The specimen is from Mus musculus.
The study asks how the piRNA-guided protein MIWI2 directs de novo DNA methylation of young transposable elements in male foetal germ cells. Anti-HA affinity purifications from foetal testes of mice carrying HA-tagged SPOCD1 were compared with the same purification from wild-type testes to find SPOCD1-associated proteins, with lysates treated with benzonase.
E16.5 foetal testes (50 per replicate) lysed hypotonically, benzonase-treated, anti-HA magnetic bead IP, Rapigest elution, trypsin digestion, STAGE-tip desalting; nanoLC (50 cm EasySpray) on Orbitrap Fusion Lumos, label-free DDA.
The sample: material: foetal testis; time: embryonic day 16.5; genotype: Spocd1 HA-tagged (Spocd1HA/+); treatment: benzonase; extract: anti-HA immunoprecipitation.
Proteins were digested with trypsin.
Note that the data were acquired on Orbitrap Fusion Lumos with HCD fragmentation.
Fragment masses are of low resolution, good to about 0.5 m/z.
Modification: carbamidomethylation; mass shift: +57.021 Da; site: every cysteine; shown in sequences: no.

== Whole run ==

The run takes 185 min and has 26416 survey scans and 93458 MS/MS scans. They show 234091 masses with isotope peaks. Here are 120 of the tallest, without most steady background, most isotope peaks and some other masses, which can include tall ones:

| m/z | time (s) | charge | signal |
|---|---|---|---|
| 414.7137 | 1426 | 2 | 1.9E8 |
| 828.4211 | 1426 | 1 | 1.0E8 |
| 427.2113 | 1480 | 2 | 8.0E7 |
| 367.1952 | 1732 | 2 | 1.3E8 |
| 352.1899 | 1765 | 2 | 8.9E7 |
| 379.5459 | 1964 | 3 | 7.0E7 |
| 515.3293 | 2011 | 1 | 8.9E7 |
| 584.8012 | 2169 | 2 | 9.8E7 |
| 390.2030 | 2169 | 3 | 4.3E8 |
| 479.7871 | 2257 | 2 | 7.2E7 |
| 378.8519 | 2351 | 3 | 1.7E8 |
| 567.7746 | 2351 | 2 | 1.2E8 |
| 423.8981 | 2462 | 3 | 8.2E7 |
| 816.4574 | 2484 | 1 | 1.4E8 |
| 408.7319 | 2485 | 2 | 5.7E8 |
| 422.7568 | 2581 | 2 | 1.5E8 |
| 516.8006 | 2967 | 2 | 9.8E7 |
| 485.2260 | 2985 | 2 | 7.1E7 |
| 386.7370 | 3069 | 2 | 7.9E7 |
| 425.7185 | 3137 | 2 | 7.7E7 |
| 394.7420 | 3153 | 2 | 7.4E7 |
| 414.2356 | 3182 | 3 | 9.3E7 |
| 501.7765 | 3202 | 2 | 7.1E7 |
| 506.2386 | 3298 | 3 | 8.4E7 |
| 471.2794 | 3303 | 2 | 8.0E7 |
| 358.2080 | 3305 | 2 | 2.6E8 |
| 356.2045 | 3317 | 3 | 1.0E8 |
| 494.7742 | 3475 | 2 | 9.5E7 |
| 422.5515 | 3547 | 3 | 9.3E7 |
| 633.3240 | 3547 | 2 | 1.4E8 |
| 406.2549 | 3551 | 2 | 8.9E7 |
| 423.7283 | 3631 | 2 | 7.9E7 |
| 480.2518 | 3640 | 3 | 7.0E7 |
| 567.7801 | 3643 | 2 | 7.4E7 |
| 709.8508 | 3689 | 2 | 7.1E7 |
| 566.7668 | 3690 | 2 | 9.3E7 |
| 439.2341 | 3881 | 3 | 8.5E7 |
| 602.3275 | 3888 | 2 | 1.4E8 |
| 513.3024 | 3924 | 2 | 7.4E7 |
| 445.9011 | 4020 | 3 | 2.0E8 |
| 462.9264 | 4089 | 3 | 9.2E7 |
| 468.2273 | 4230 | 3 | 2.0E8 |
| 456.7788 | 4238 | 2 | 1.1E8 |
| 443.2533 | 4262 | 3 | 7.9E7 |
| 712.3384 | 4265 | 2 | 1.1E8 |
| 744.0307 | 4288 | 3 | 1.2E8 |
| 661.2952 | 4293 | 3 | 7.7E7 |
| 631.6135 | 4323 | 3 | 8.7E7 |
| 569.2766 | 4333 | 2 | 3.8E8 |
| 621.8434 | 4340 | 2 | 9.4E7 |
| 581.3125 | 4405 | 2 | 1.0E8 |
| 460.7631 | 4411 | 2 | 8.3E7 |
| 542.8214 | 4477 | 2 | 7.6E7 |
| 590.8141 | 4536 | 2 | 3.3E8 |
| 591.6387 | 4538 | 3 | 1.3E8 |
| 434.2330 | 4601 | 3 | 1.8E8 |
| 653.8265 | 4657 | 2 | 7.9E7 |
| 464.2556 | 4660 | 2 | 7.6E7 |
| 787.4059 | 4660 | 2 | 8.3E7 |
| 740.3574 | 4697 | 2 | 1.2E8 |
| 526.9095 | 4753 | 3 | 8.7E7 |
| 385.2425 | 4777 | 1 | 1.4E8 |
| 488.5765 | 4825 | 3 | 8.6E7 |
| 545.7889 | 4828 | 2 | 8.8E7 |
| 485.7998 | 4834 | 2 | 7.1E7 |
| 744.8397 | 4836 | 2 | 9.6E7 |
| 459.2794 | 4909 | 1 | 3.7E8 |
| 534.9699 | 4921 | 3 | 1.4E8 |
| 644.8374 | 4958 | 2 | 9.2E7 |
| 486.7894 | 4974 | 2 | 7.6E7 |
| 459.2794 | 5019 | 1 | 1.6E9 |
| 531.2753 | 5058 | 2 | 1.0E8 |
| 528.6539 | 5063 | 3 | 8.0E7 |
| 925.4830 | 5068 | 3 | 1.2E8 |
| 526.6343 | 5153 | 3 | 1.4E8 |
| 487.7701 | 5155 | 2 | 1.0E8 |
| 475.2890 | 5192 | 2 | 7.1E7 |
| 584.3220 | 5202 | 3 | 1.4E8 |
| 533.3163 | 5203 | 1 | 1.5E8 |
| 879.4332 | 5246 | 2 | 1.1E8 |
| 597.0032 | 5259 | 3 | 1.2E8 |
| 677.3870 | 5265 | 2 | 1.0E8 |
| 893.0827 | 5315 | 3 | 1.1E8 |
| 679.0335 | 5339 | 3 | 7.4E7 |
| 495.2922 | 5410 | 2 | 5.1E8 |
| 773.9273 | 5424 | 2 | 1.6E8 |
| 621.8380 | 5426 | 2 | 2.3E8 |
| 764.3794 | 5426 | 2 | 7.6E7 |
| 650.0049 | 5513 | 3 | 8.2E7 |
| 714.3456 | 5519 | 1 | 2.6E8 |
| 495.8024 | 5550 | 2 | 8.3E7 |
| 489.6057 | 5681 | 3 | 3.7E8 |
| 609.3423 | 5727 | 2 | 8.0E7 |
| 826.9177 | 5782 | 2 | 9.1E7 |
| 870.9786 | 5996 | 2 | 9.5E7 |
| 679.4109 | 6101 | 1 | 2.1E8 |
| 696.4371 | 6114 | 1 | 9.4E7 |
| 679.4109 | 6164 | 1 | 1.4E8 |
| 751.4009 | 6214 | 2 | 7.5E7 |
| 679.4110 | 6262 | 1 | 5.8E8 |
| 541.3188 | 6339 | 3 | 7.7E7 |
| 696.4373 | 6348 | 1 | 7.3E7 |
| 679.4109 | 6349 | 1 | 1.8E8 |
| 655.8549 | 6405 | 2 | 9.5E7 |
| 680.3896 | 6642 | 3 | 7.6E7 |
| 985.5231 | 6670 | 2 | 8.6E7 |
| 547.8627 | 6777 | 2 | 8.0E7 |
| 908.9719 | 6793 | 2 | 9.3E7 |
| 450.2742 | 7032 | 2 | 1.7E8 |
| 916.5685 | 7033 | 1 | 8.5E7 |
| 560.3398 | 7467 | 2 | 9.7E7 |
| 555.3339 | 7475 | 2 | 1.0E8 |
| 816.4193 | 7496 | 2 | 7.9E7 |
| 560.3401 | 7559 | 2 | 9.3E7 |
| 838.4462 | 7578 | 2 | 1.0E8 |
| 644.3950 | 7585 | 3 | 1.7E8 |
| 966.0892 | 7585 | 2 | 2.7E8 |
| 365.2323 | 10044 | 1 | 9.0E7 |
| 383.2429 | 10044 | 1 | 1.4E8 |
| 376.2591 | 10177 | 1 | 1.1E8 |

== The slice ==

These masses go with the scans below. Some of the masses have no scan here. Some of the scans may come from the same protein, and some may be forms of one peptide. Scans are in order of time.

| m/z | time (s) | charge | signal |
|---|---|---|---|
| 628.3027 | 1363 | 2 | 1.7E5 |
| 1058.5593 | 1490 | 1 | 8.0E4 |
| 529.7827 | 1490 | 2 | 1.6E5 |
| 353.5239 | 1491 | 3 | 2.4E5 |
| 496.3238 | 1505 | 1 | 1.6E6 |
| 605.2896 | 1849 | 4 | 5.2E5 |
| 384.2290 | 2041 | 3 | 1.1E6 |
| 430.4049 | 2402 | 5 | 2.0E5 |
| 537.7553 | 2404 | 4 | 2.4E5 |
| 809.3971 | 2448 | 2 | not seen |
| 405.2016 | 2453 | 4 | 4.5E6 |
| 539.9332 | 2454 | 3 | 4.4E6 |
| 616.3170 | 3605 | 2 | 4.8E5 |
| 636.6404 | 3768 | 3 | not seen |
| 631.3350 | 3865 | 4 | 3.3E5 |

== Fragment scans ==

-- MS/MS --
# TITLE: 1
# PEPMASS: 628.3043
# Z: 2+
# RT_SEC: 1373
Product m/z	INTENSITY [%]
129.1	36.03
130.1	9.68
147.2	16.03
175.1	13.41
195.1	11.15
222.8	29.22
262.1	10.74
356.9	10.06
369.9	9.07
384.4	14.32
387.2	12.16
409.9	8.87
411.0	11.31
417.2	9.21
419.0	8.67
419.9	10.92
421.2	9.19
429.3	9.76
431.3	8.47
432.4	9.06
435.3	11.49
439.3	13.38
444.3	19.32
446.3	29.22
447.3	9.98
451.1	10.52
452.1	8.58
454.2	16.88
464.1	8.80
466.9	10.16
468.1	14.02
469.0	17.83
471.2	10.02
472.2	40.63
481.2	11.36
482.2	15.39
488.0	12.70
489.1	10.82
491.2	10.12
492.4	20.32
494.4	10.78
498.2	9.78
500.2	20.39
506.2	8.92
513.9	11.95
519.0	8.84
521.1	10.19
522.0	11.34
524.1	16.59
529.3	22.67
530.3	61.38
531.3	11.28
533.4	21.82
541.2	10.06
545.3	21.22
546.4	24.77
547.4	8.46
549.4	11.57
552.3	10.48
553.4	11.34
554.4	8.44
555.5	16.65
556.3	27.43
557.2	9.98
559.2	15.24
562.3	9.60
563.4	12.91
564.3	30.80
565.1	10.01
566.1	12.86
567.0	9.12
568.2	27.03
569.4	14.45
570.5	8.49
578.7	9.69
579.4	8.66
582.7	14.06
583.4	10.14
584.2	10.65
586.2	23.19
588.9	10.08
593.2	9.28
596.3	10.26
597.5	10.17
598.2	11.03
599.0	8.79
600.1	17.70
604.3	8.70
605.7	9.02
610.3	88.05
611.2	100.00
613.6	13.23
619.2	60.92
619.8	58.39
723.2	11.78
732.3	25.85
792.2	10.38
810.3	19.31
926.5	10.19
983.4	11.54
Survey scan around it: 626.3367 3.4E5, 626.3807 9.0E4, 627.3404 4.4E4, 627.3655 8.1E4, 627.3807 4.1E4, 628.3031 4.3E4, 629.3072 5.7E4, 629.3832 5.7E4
Ions assigned: 129.1 y1-18, 147.2 y1, 262.1 y2, 387.2 b5, 446.3 y4, 447.3 y4 isotope, 506.2 b6-18, 524.1 b6, 533.4 y5, 564.3 b7-17, 604.3 y6, 619.2 precursor-18^2, 732.3 y8, 810.3 b10, 926.5 y10, 983.4 y11
Possible peptides:
1. GSKGGHGAASPSDK (confidence 99%)
From: Cytoskeleton-associated protein 4 (Ckap4, Q8BMK4)

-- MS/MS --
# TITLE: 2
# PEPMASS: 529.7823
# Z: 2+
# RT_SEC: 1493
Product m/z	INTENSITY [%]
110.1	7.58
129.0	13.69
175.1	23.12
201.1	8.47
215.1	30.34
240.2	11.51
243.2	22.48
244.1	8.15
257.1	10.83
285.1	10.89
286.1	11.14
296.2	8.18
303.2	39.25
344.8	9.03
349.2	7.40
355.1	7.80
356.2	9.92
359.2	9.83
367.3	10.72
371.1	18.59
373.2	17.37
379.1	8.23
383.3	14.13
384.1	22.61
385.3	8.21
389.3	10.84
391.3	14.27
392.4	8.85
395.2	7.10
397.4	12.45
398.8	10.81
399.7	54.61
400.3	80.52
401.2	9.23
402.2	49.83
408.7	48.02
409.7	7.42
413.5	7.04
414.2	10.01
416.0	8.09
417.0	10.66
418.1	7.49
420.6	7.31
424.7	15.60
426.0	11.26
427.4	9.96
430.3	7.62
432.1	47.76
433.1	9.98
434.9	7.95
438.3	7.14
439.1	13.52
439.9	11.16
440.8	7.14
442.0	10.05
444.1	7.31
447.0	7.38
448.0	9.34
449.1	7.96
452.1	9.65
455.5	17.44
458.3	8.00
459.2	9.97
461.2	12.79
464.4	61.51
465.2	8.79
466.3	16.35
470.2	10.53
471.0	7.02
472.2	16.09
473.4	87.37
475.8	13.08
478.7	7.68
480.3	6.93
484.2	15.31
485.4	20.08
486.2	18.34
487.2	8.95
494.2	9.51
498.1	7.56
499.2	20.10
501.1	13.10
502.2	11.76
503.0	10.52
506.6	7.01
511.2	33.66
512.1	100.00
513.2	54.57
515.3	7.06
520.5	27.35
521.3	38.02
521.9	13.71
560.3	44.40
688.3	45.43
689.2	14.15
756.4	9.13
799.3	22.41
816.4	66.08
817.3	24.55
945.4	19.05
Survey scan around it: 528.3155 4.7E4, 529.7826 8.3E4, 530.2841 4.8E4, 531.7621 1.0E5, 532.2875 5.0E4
Ions assigned: 175.1 y1, 215.1 a2, 243.2 b2, 285.1 y2-18, 286.1 y2-17, 303.2 y2, 344.8 y5^2, 371.1 b3, 408.7 y6^2, 432.1 y3, 433.1 y3 isotope, 473.4 y7^2, 499.2 b4, 560.3 y4, 688.3 y5, 689.2 y5 isotope, 756.4 b6, 816.4 y6, 817.3 y6 isotope, 945.4 y7
Possible peptides:
1. IEQQKEQR (confidence 99%)
From: Mitogen-activated protein kinase kinase kinase kinase 4 (Map4k4, P97820)

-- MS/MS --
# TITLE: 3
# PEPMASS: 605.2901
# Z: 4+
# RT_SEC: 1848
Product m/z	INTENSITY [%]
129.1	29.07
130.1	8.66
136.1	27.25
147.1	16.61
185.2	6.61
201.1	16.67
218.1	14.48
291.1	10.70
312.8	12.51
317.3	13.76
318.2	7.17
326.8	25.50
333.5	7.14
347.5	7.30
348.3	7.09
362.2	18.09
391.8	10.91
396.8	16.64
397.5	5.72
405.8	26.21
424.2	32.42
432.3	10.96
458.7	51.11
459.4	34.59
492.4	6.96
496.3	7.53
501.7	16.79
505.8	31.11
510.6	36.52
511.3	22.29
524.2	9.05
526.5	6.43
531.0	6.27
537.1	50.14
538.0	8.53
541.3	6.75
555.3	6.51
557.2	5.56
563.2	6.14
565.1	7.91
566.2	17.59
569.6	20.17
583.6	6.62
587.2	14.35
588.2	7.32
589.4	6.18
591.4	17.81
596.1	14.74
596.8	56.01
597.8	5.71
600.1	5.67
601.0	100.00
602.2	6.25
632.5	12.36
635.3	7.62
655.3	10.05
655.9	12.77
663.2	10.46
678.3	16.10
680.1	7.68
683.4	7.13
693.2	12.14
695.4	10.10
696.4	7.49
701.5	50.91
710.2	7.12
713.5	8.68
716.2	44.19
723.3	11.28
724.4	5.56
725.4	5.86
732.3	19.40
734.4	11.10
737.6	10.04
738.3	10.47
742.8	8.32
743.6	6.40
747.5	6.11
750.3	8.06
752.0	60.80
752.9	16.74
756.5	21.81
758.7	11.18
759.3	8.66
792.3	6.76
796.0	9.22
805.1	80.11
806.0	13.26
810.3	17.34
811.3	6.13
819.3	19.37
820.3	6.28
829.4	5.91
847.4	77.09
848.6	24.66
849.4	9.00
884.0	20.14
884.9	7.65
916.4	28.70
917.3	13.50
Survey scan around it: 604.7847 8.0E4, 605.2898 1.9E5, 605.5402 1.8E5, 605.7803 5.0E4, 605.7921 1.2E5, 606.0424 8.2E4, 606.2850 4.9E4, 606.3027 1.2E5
Relative to scan 1, the neutral mass is about 1162.54 Da heavier. Shared peaks include scan 1's b6, b10 and y1.
Ions assigned: 147.1 y1, 201.1 y2-17, 218.1 y2, 291.1 b7^2, 317.3 y3, 326.8 b8^2, 362.2 b9^2, 405.8 b10^2, 432.3 y4, 458.7 y10^2, 524.2 b6, 537.1 y17^3, 555.3 b13^2, 591.4 y13^2, 635.3 b8-17, 655.3 y14^2, 683.4 b16^2, 701.5 b24^3, 716.2 y24^3, 723.3 b9, 724.4 b9 isotope, 732.3 y8, 752.0 b17^2, 756.5 y16^2, 792.3 b10-18, 805.1 y17^2, 810.3 b10, 811.3 b10 isotope, 819.3 y9, 820.3 y9 isotope, 884.0 y19^2, 916.4 y10, 917.3 y10 isotope
Possible peptides:
1. GSKGGHGAASPSDKGAHPSGGADDVAK (confidence 99%)
From: Cytoskeleton-associated protein 4 (Ckap4, Q8BMK4)

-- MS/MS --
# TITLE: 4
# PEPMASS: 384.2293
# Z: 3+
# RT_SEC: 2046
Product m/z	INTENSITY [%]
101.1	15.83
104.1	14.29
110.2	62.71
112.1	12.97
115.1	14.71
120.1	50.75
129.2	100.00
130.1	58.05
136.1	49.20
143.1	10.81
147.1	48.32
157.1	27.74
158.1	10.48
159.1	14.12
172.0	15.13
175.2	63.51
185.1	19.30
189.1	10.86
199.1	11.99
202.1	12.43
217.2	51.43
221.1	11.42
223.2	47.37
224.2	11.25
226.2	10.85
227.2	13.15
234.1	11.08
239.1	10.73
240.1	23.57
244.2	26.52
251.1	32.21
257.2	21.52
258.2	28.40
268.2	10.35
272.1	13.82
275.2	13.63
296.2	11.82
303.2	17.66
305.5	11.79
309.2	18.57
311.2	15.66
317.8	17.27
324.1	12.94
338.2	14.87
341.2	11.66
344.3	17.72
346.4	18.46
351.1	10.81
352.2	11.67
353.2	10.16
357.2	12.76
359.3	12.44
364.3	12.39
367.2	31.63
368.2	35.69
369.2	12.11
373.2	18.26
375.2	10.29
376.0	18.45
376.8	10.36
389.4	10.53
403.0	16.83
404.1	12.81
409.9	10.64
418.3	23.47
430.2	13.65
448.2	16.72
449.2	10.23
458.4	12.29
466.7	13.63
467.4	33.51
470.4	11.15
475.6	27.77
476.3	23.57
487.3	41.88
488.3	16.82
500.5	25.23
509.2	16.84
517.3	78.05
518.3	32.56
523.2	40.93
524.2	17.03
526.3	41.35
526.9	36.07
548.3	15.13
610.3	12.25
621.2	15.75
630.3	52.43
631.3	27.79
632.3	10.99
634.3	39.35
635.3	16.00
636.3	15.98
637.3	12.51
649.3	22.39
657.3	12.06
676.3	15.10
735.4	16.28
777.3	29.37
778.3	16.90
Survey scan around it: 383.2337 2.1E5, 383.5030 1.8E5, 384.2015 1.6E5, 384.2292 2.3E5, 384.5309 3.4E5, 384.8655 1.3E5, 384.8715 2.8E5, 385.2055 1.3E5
Ions assigned: 101.1 a1, 120.1 imm(F), 159.1 imm(W), 175.2 y1, 244.2 y4^2, 317.8 y5^2, 368.2 y6^2, 389.4 b6^2, 487.3 y4, 488.3 y4 isotope, 517.3 b4, 518.3 b4 isotope, 634.3 y5, 635.3 y5 isotope, 735.4 y6, 777.3 b6, 778.3 b6 isotope
Possible peptides:
1. KWTTFLKAR (confidence 98%)
From: Semaphorin-3D (Sema3d, Q8BH34) (or a close relative)

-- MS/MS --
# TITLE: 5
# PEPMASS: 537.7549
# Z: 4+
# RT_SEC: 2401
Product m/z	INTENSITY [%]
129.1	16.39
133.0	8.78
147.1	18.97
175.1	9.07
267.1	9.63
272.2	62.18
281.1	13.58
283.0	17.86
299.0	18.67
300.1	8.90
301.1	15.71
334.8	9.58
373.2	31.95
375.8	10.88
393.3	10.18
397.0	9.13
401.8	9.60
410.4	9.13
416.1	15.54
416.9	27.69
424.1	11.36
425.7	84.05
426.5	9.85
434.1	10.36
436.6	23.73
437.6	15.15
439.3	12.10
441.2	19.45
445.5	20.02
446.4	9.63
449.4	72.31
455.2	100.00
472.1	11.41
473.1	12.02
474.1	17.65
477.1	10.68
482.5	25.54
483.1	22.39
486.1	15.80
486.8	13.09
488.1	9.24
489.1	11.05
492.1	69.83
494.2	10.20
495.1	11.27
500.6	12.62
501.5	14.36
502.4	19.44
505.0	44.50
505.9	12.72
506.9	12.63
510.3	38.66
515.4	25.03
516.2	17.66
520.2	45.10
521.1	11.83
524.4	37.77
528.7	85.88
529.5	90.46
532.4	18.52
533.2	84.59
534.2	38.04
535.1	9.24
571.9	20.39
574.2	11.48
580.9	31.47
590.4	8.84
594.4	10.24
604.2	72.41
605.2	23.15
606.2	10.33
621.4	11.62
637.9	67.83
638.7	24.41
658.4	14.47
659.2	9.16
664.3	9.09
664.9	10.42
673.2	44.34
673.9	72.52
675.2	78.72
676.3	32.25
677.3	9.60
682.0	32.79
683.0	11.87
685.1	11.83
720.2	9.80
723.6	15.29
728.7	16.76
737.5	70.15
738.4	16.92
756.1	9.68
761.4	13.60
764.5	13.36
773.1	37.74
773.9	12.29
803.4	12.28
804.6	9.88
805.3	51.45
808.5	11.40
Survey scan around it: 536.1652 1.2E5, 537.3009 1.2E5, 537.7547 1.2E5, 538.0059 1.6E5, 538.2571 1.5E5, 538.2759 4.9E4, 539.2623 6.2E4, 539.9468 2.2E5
Ions assigned: 175.1 y1, 272.2 y2, 373.2 y3, 425.7 b11^3, 449.4 b12^3, 492.1 b13^3, 524.4 b9^2, 533.2 y4, 534.2 y4 isotope, 580.9 b10^2, 604.2 y5, 605.2 y5 isotope, 637.9 b11^2, 673.2 b12^2, 675.2 y6, 676.3 y6 isotope, 737.5 b13^2, 773.1 b14^2, 803.4 y7, 808.5 b15^2
Possible peptides:
1. ASHEEERAHLNAQAACTPR (confidence 99%)
From: Nestin (Nes, Q6P5H2)

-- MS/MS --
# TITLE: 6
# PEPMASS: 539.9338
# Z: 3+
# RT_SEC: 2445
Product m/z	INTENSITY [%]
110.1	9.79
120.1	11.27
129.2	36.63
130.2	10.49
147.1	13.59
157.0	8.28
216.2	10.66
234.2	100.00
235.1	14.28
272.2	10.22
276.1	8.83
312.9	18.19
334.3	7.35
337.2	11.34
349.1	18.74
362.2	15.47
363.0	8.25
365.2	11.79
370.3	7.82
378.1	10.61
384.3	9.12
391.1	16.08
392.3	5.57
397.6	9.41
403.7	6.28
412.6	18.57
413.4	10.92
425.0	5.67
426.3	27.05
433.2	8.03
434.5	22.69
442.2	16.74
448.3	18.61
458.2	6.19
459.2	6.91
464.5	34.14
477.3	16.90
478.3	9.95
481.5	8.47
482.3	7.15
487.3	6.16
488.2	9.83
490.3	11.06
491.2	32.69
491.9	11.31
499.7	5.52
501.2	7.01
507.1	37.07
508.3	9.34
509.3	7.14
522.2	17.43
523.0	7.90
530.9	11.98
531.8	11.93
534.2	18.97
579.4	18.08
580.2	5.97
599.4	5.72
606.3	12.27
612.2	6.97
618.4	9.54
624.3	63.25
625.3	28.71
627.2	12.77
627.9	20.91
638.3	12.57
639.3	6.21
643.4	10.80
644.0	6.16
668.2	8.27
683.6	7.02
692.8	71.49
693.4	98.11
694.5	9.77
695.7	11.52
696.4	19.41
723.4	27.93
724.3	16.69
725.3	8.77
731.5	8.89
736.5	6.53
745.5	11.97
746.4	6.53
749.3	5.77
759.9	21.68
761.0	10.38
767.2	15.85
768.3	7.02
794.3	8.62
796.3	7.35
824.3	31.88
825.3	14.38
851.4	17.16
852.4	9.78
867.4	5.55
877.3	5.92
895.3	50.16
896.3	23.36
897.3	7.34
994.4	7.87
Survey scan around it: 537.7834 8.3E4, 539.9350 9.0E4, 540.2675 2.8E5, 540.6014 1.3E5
Ions assigned: 110.1 imm(H), 120.1 imm(F), 129.2 a2 or y1-18, 147.1 y1, 157.0 b2, 234.2 y2, 337.2 a4, 349.1 y3, 362.2 y6^2, 365.2 b4, 384.3 b8^2, 403.7 b9-18^2, 412.6 b9^2, 426.3 y8^2, 448.3 b10^2, 459.2 y4-18, 464.5 y13^3, 477.3 y4, 507.1 y15^3, 606.3 y5-18, 624.3 y5, 625.3 y5 isotope, 627.2 y12^2, 638.3 b7, 639.3 b7 isotope, 692.8 b14^2, 695.7 y13^2, 723.4 y6, 724.3 y6 isotope, 731.5 y14^2, 736.5 b15^2, 749.3 b8-18, 759.9 y15^2, 767.2 b8, 768.3 b8 isotope, 794.3 y7, 824.3 b9, 825.3 b9 isotope, 851.4 y8, 852.4 y8 isotope, 895.3 b10, 896.3 b10 isotope, 994.4 b11
Possible peptides:
1. VGAHGSEEGAVFKDSK (confidence 99%)
From: Cytoskeleton-associated protein 4 (Ckap4, Q8BMK4)

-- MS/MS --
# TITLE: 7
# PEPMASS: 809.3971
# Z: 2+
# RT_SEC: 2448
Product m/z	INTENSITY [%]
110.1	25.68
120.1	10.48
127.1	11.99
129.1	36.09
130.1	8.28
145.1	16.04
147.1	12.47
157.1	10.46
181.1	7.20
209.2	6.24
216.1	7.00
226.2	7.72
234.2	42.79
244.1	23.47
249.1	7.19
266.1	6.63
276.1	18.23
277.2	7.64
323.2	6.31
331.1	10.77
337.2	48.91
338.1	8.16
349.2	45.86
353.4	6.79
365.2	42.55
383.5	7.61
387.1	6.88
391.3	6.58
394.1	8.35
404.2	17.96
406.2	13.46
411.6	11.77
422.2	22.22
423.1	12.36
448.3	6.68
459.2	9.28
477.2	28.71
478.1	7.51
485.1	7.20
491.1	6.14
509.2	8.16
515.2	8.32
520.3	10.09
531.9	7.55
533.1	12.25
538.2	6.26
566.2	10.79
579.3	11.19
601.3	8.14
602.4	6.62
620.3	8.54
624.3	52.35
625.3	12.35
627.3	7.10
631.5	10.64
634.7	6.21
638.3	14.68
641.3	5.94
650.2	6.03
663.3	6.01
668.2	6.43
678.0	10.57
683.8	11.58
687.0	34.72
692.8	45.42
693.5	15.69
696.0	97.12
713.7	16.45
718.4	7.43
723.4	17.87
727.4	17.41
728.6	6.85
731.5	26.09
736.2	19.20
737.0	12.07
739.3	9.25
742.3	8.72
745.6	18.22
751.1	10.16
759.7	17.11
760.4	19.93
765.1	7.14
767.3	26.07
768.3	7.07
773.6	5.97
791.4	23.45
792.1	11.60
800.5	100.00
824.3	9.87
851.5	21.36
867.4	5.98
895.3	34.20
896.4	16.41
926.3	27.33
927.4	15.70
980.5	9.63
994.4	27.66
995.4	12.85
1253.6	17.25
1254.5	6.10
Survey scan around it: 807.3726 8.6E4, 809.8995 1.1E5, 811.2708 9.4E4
The same neutral mass as scan 6, at another charge and at about the same time. Recurring here: scan 6's y3, y4, y5, y6, y8, y12^2, y13^2 and y14^2.
Ions assigned: 110.1 imm(H), 120.1 imm(F), 129.1 a2, 147.1 y1, 157.1 b2, 216.1 y2-18, 234.2 y2, 331.1 y3-18, 337.2 a4, 349.2 y3, 365.2 b4, 394.1 a5, 404.2 b5-18, 422.2 b5, 459.2 y4-18, 477.2 y4, 478.1 y4 isotope, 509.2 b6, 620.3 b7-18, 624.3 y5, 625.3 y5 isotope, 627.3 y12^2, 638.3 b7, 687.0 y13-18^2, 692.8 b14^2, 696.0 y13^2, 723.4 y6, 731.5 y14^2, 739.3 a8, 767.3 b8, 768.3 b8 isotope, 800.5 precursor-18^2, 824.3 b9, 851.5 y8, 867.4 a10, 895.3 b10, 896.4 b10 isotope, 980.5 y9, 994.4 b11, 995.4 b11 isotope, 1253.6 y12, 1254.5 y12 isotope
Possible peptides:
1. VGAHGSEEGAVFKDSK (confidence 99%)
From: Cytoskeleton-associated protein 4 (Ckap4, Q8BMK4)

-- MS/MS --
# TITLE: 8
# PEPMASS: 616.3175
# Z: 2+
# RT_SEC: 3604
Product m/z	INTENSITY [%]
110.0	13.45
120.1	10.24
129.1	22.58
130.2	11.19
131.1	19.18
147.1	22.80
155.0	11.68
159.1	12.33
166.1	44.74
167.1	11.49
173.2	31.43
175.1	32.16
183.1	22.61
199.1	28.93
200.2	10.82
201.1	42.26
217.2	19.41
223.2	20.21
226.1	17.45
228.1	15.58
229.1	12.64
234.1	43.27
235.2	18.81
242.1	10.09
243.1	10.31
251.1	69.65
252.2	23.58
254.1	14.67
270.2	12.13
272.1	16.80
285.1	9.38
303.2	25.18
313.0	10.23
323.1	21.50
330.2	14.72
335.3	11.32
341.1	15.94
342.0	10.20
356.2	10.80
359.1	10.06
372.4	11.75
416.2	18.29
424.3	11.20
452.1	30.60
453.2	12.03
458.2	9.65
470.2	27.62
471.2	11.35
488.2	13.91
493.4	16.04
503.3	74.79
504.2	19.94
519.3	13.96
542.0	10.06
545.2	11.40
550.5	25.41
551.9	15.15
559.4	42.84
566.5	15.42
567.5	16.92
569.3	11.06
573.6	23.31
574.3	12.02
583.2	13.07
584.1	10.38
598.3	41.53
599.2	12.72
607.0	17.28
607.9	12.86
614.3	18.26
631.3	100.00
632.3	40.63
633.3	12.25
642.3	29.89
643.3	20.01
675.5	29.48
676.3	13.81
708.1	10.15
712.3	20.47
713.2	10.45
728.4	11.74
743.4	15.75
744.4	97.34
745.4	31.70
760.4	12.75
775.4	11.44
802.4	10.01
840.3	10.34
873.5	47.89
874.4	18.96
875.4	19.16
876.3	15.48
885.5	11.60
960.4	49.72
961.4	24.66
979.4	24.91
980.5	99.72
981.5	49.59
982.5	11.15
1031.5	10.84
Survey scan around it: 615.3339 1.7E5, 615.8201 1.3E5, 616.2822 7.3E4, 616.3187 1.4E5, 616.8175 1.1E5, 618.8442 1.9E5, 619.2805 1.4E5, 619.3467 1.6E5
Ions assigned: 173.2 a2, 175.1 y1, 183.1 b2-18, 201.1 b2, 254.1 b3-18, 272.1 b3, 285.1 y2-18, 303.2 y2, 341.1 b4-18, 359.1 b4, 416.2 y3, 470.2 b5-18, 471.2 b5-18 isotope, 488.2 b5, 503.3 y4, 504.2 y4 isotope, 551.9 y10^2, 583.2 b6-18, 614.3 y5-17, 631.3 y5, 632.3 y5 isotope, 712.3 b7-17, 713.2 b7-17 isotope, 744.4 y6, 745.4 y6 isotope, 873.5 y7, 874.4 y7 isotope, 960.4 y8, 961.4 y8 isotope, 1031.5 y9
Possible peptides:
1. EAASELQSIQR (confidence 99%)
From: T-box transcription factor TBX2 (Tbx2, Q60707)

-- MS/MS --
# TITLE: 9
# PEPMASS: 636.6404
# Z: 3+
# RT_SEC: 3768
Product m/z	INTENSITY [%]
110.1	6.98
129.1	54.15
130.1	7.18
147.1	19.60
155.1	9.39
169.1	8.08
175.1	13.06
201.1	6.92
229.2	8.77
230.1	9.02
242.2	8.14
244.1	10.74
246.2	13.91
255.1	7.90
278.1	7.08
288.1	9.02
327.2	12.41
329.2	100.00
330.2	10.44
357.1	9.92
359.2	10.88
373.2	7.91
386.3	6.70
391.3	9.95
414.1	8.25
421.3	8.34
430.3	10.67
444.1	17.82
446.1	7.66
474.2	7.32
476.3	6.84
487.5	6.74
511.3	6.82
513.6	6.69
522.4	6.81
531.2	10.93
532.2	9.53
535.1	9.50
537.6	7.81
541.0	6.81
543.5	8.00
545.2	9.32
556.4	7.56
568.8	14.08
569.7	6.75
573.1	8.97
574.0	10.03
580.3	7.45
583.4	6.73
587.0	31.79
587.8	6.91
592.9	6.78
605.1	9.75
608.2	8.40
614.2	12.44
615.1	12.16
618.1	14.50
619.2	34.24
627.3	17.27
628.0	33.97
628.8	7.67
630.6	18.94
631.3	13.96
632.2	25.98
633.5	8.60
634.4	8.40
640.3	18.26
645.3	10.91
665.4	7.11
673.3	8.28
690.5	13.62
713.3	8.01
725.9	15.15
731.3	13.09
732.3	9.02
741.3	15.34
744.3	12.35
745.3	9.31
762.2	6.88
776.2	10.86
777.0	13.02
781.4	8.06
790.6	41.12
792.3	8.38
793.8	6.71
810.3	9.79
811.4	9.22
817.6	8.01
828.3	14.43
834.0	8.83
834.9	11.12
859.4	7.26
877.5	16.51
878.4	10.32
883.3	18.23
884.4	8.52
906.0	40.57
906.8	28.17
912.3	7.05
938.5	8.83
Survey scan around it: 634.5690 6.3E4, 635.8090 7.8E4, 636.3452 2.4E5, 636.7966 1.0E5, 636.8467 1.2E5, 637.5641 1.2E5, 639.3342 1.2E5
Ions assigned: 155.1 b2, 175.1 y1, 242.2 b3, 329.2 y3, 357.1 b4, 444.1 y4, 476.3 y8^2, 511.3 b6-18, 531.2 y5, 583.4 y10^2, 690.5 y12^2, 725.9 y13^2, 790.6 b15^2, 834.0 y15^2, 877.5 y16^2, 906.0 y17^2
Possible peptides:
1. PGSDTALTVDRTYSDPGR (confidence 99%)
From: Transmembrane and coiled-coil domain protein 3 (Tmcc3, Q8R310)

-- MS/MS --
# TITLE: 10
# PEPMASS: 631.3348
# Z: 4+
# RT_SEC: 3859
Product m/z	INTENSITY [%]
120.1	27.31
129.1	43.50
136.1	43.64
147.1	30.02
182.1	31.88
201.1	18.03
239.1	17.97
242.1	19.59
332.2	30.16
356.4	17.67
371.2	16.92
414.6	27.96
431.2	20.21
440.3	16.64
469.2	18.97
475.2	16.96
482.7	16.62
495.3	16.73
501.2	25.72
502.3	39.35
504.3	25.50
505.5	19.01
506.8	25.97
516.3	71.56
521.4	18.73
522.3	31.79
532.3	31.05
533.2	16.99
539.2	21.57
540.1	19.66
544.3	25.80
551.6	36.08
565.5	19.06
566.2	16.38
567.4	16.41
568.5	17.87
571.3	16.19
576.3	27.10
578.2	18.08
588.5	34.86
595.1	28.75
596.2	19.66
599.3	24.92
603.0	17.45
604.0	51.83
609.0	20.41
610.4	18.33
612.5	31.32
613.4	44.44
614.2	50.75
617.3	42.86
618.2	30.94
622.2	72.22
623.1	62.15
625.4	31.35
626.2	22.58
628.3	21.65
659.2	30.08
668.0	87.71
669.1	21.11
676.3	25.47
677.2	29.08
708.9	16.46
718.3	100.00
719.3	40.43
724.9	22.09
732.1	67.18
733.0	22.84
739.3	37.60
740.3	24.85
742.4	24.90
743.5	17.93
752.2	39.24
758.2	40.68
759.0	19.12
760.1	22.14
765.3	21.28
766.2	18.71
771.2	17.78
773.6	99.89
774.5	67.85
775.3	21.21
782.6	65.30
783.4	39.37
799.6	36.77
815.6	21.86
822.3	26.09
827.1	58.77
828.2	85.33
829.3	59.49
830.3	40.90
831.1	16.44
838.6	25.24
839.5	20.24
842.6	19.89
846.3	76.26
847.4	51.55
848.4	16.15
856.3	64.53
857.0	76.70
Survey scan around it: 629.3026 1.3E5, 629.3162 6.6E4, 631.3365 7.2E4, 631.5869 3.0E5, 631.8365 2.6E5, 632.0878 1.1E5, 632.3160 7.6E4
Ions assigned: 147.1 y1, 201.1 b2, 332.2 y3, 431.2 y4, 475.2 b8^2, 502.3 y5, 571.3 b5, 599.3 y6-18, 604.0 b10^2, 617.3 y6, 668.0 b11^2, 718.3 y7, 719.3 y7 isotope, 732.1 b12^2 or y19^3, 782.6 b13^2, 846.3 y8, 847.4 y8 isotope
Possible peptides:
1. ISKLELHQQEQQTLQTDAVNAK (confidence 99%)
From: Transmembrane and coiled-coil domain protein 3 (Tmcc3, Q8R310)

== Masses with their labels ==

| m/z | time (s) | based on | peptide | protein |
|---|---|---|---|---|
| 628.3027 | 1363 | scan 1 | GSKGGHGAASPSDK | Ckap4 |
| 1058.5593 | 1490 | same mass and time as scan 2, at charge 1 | IEQQKEQR | Map4k4 |
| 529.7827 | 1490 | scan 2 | IEQQKEQR | Map4k4 |
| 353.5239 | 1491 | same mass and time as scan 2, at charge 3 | IEQQKEQR | Map4k4 |
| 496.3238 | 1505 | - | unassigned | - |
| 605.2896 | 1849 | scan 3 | GSKGGHGAASPSDKGAHPSGGADDVAK | Ckap4 |
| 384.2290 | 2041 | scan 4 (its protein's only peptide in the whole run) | KWTTFLKAR | Sema3d (or a close relative) (rests on one peptide) |
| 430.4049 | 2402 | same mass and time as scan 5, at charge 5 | ASHEEERAHLNAQAACTPR | Nes |
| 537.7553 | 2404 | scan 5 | ASHEEERAHLNAQAACTPR | Nes |
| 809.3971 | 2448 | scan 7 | VGAHGSEEGAVFKDSK | Ckap4 |
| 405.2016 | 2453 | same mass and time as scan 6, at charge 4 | VGAHGSEEGAVFKDSK | Ckap4 |
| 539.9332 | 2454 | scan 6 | VGAHGSEEGAVFKDSK | Ckap4 |
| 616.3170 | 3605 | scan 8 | EAASELQSIQR | Tbx2 |
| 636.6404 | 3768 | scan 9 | PGSDTALTVDRTYSDPGR | Tmcc3 |
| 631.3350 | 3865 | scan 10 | ISKLELHQQEQQTLQTDAVNAK | Tmcc3 |

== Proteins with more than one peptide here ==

- Scans 1, 3, 6 and 7: 3 peptides of Cytoskeleton-associated protein 4 (Ckap4, Q8BMK4). These scans cover residues 8-34 and 362-377 of its 575 residues.
- Scans 9 and 10: 2 peptides of Transmembrane and coiled-coil domain protein 3 (Tmcc3, Q8R310). These scans cover residues 2-19 and 387-408 of its 477 residues.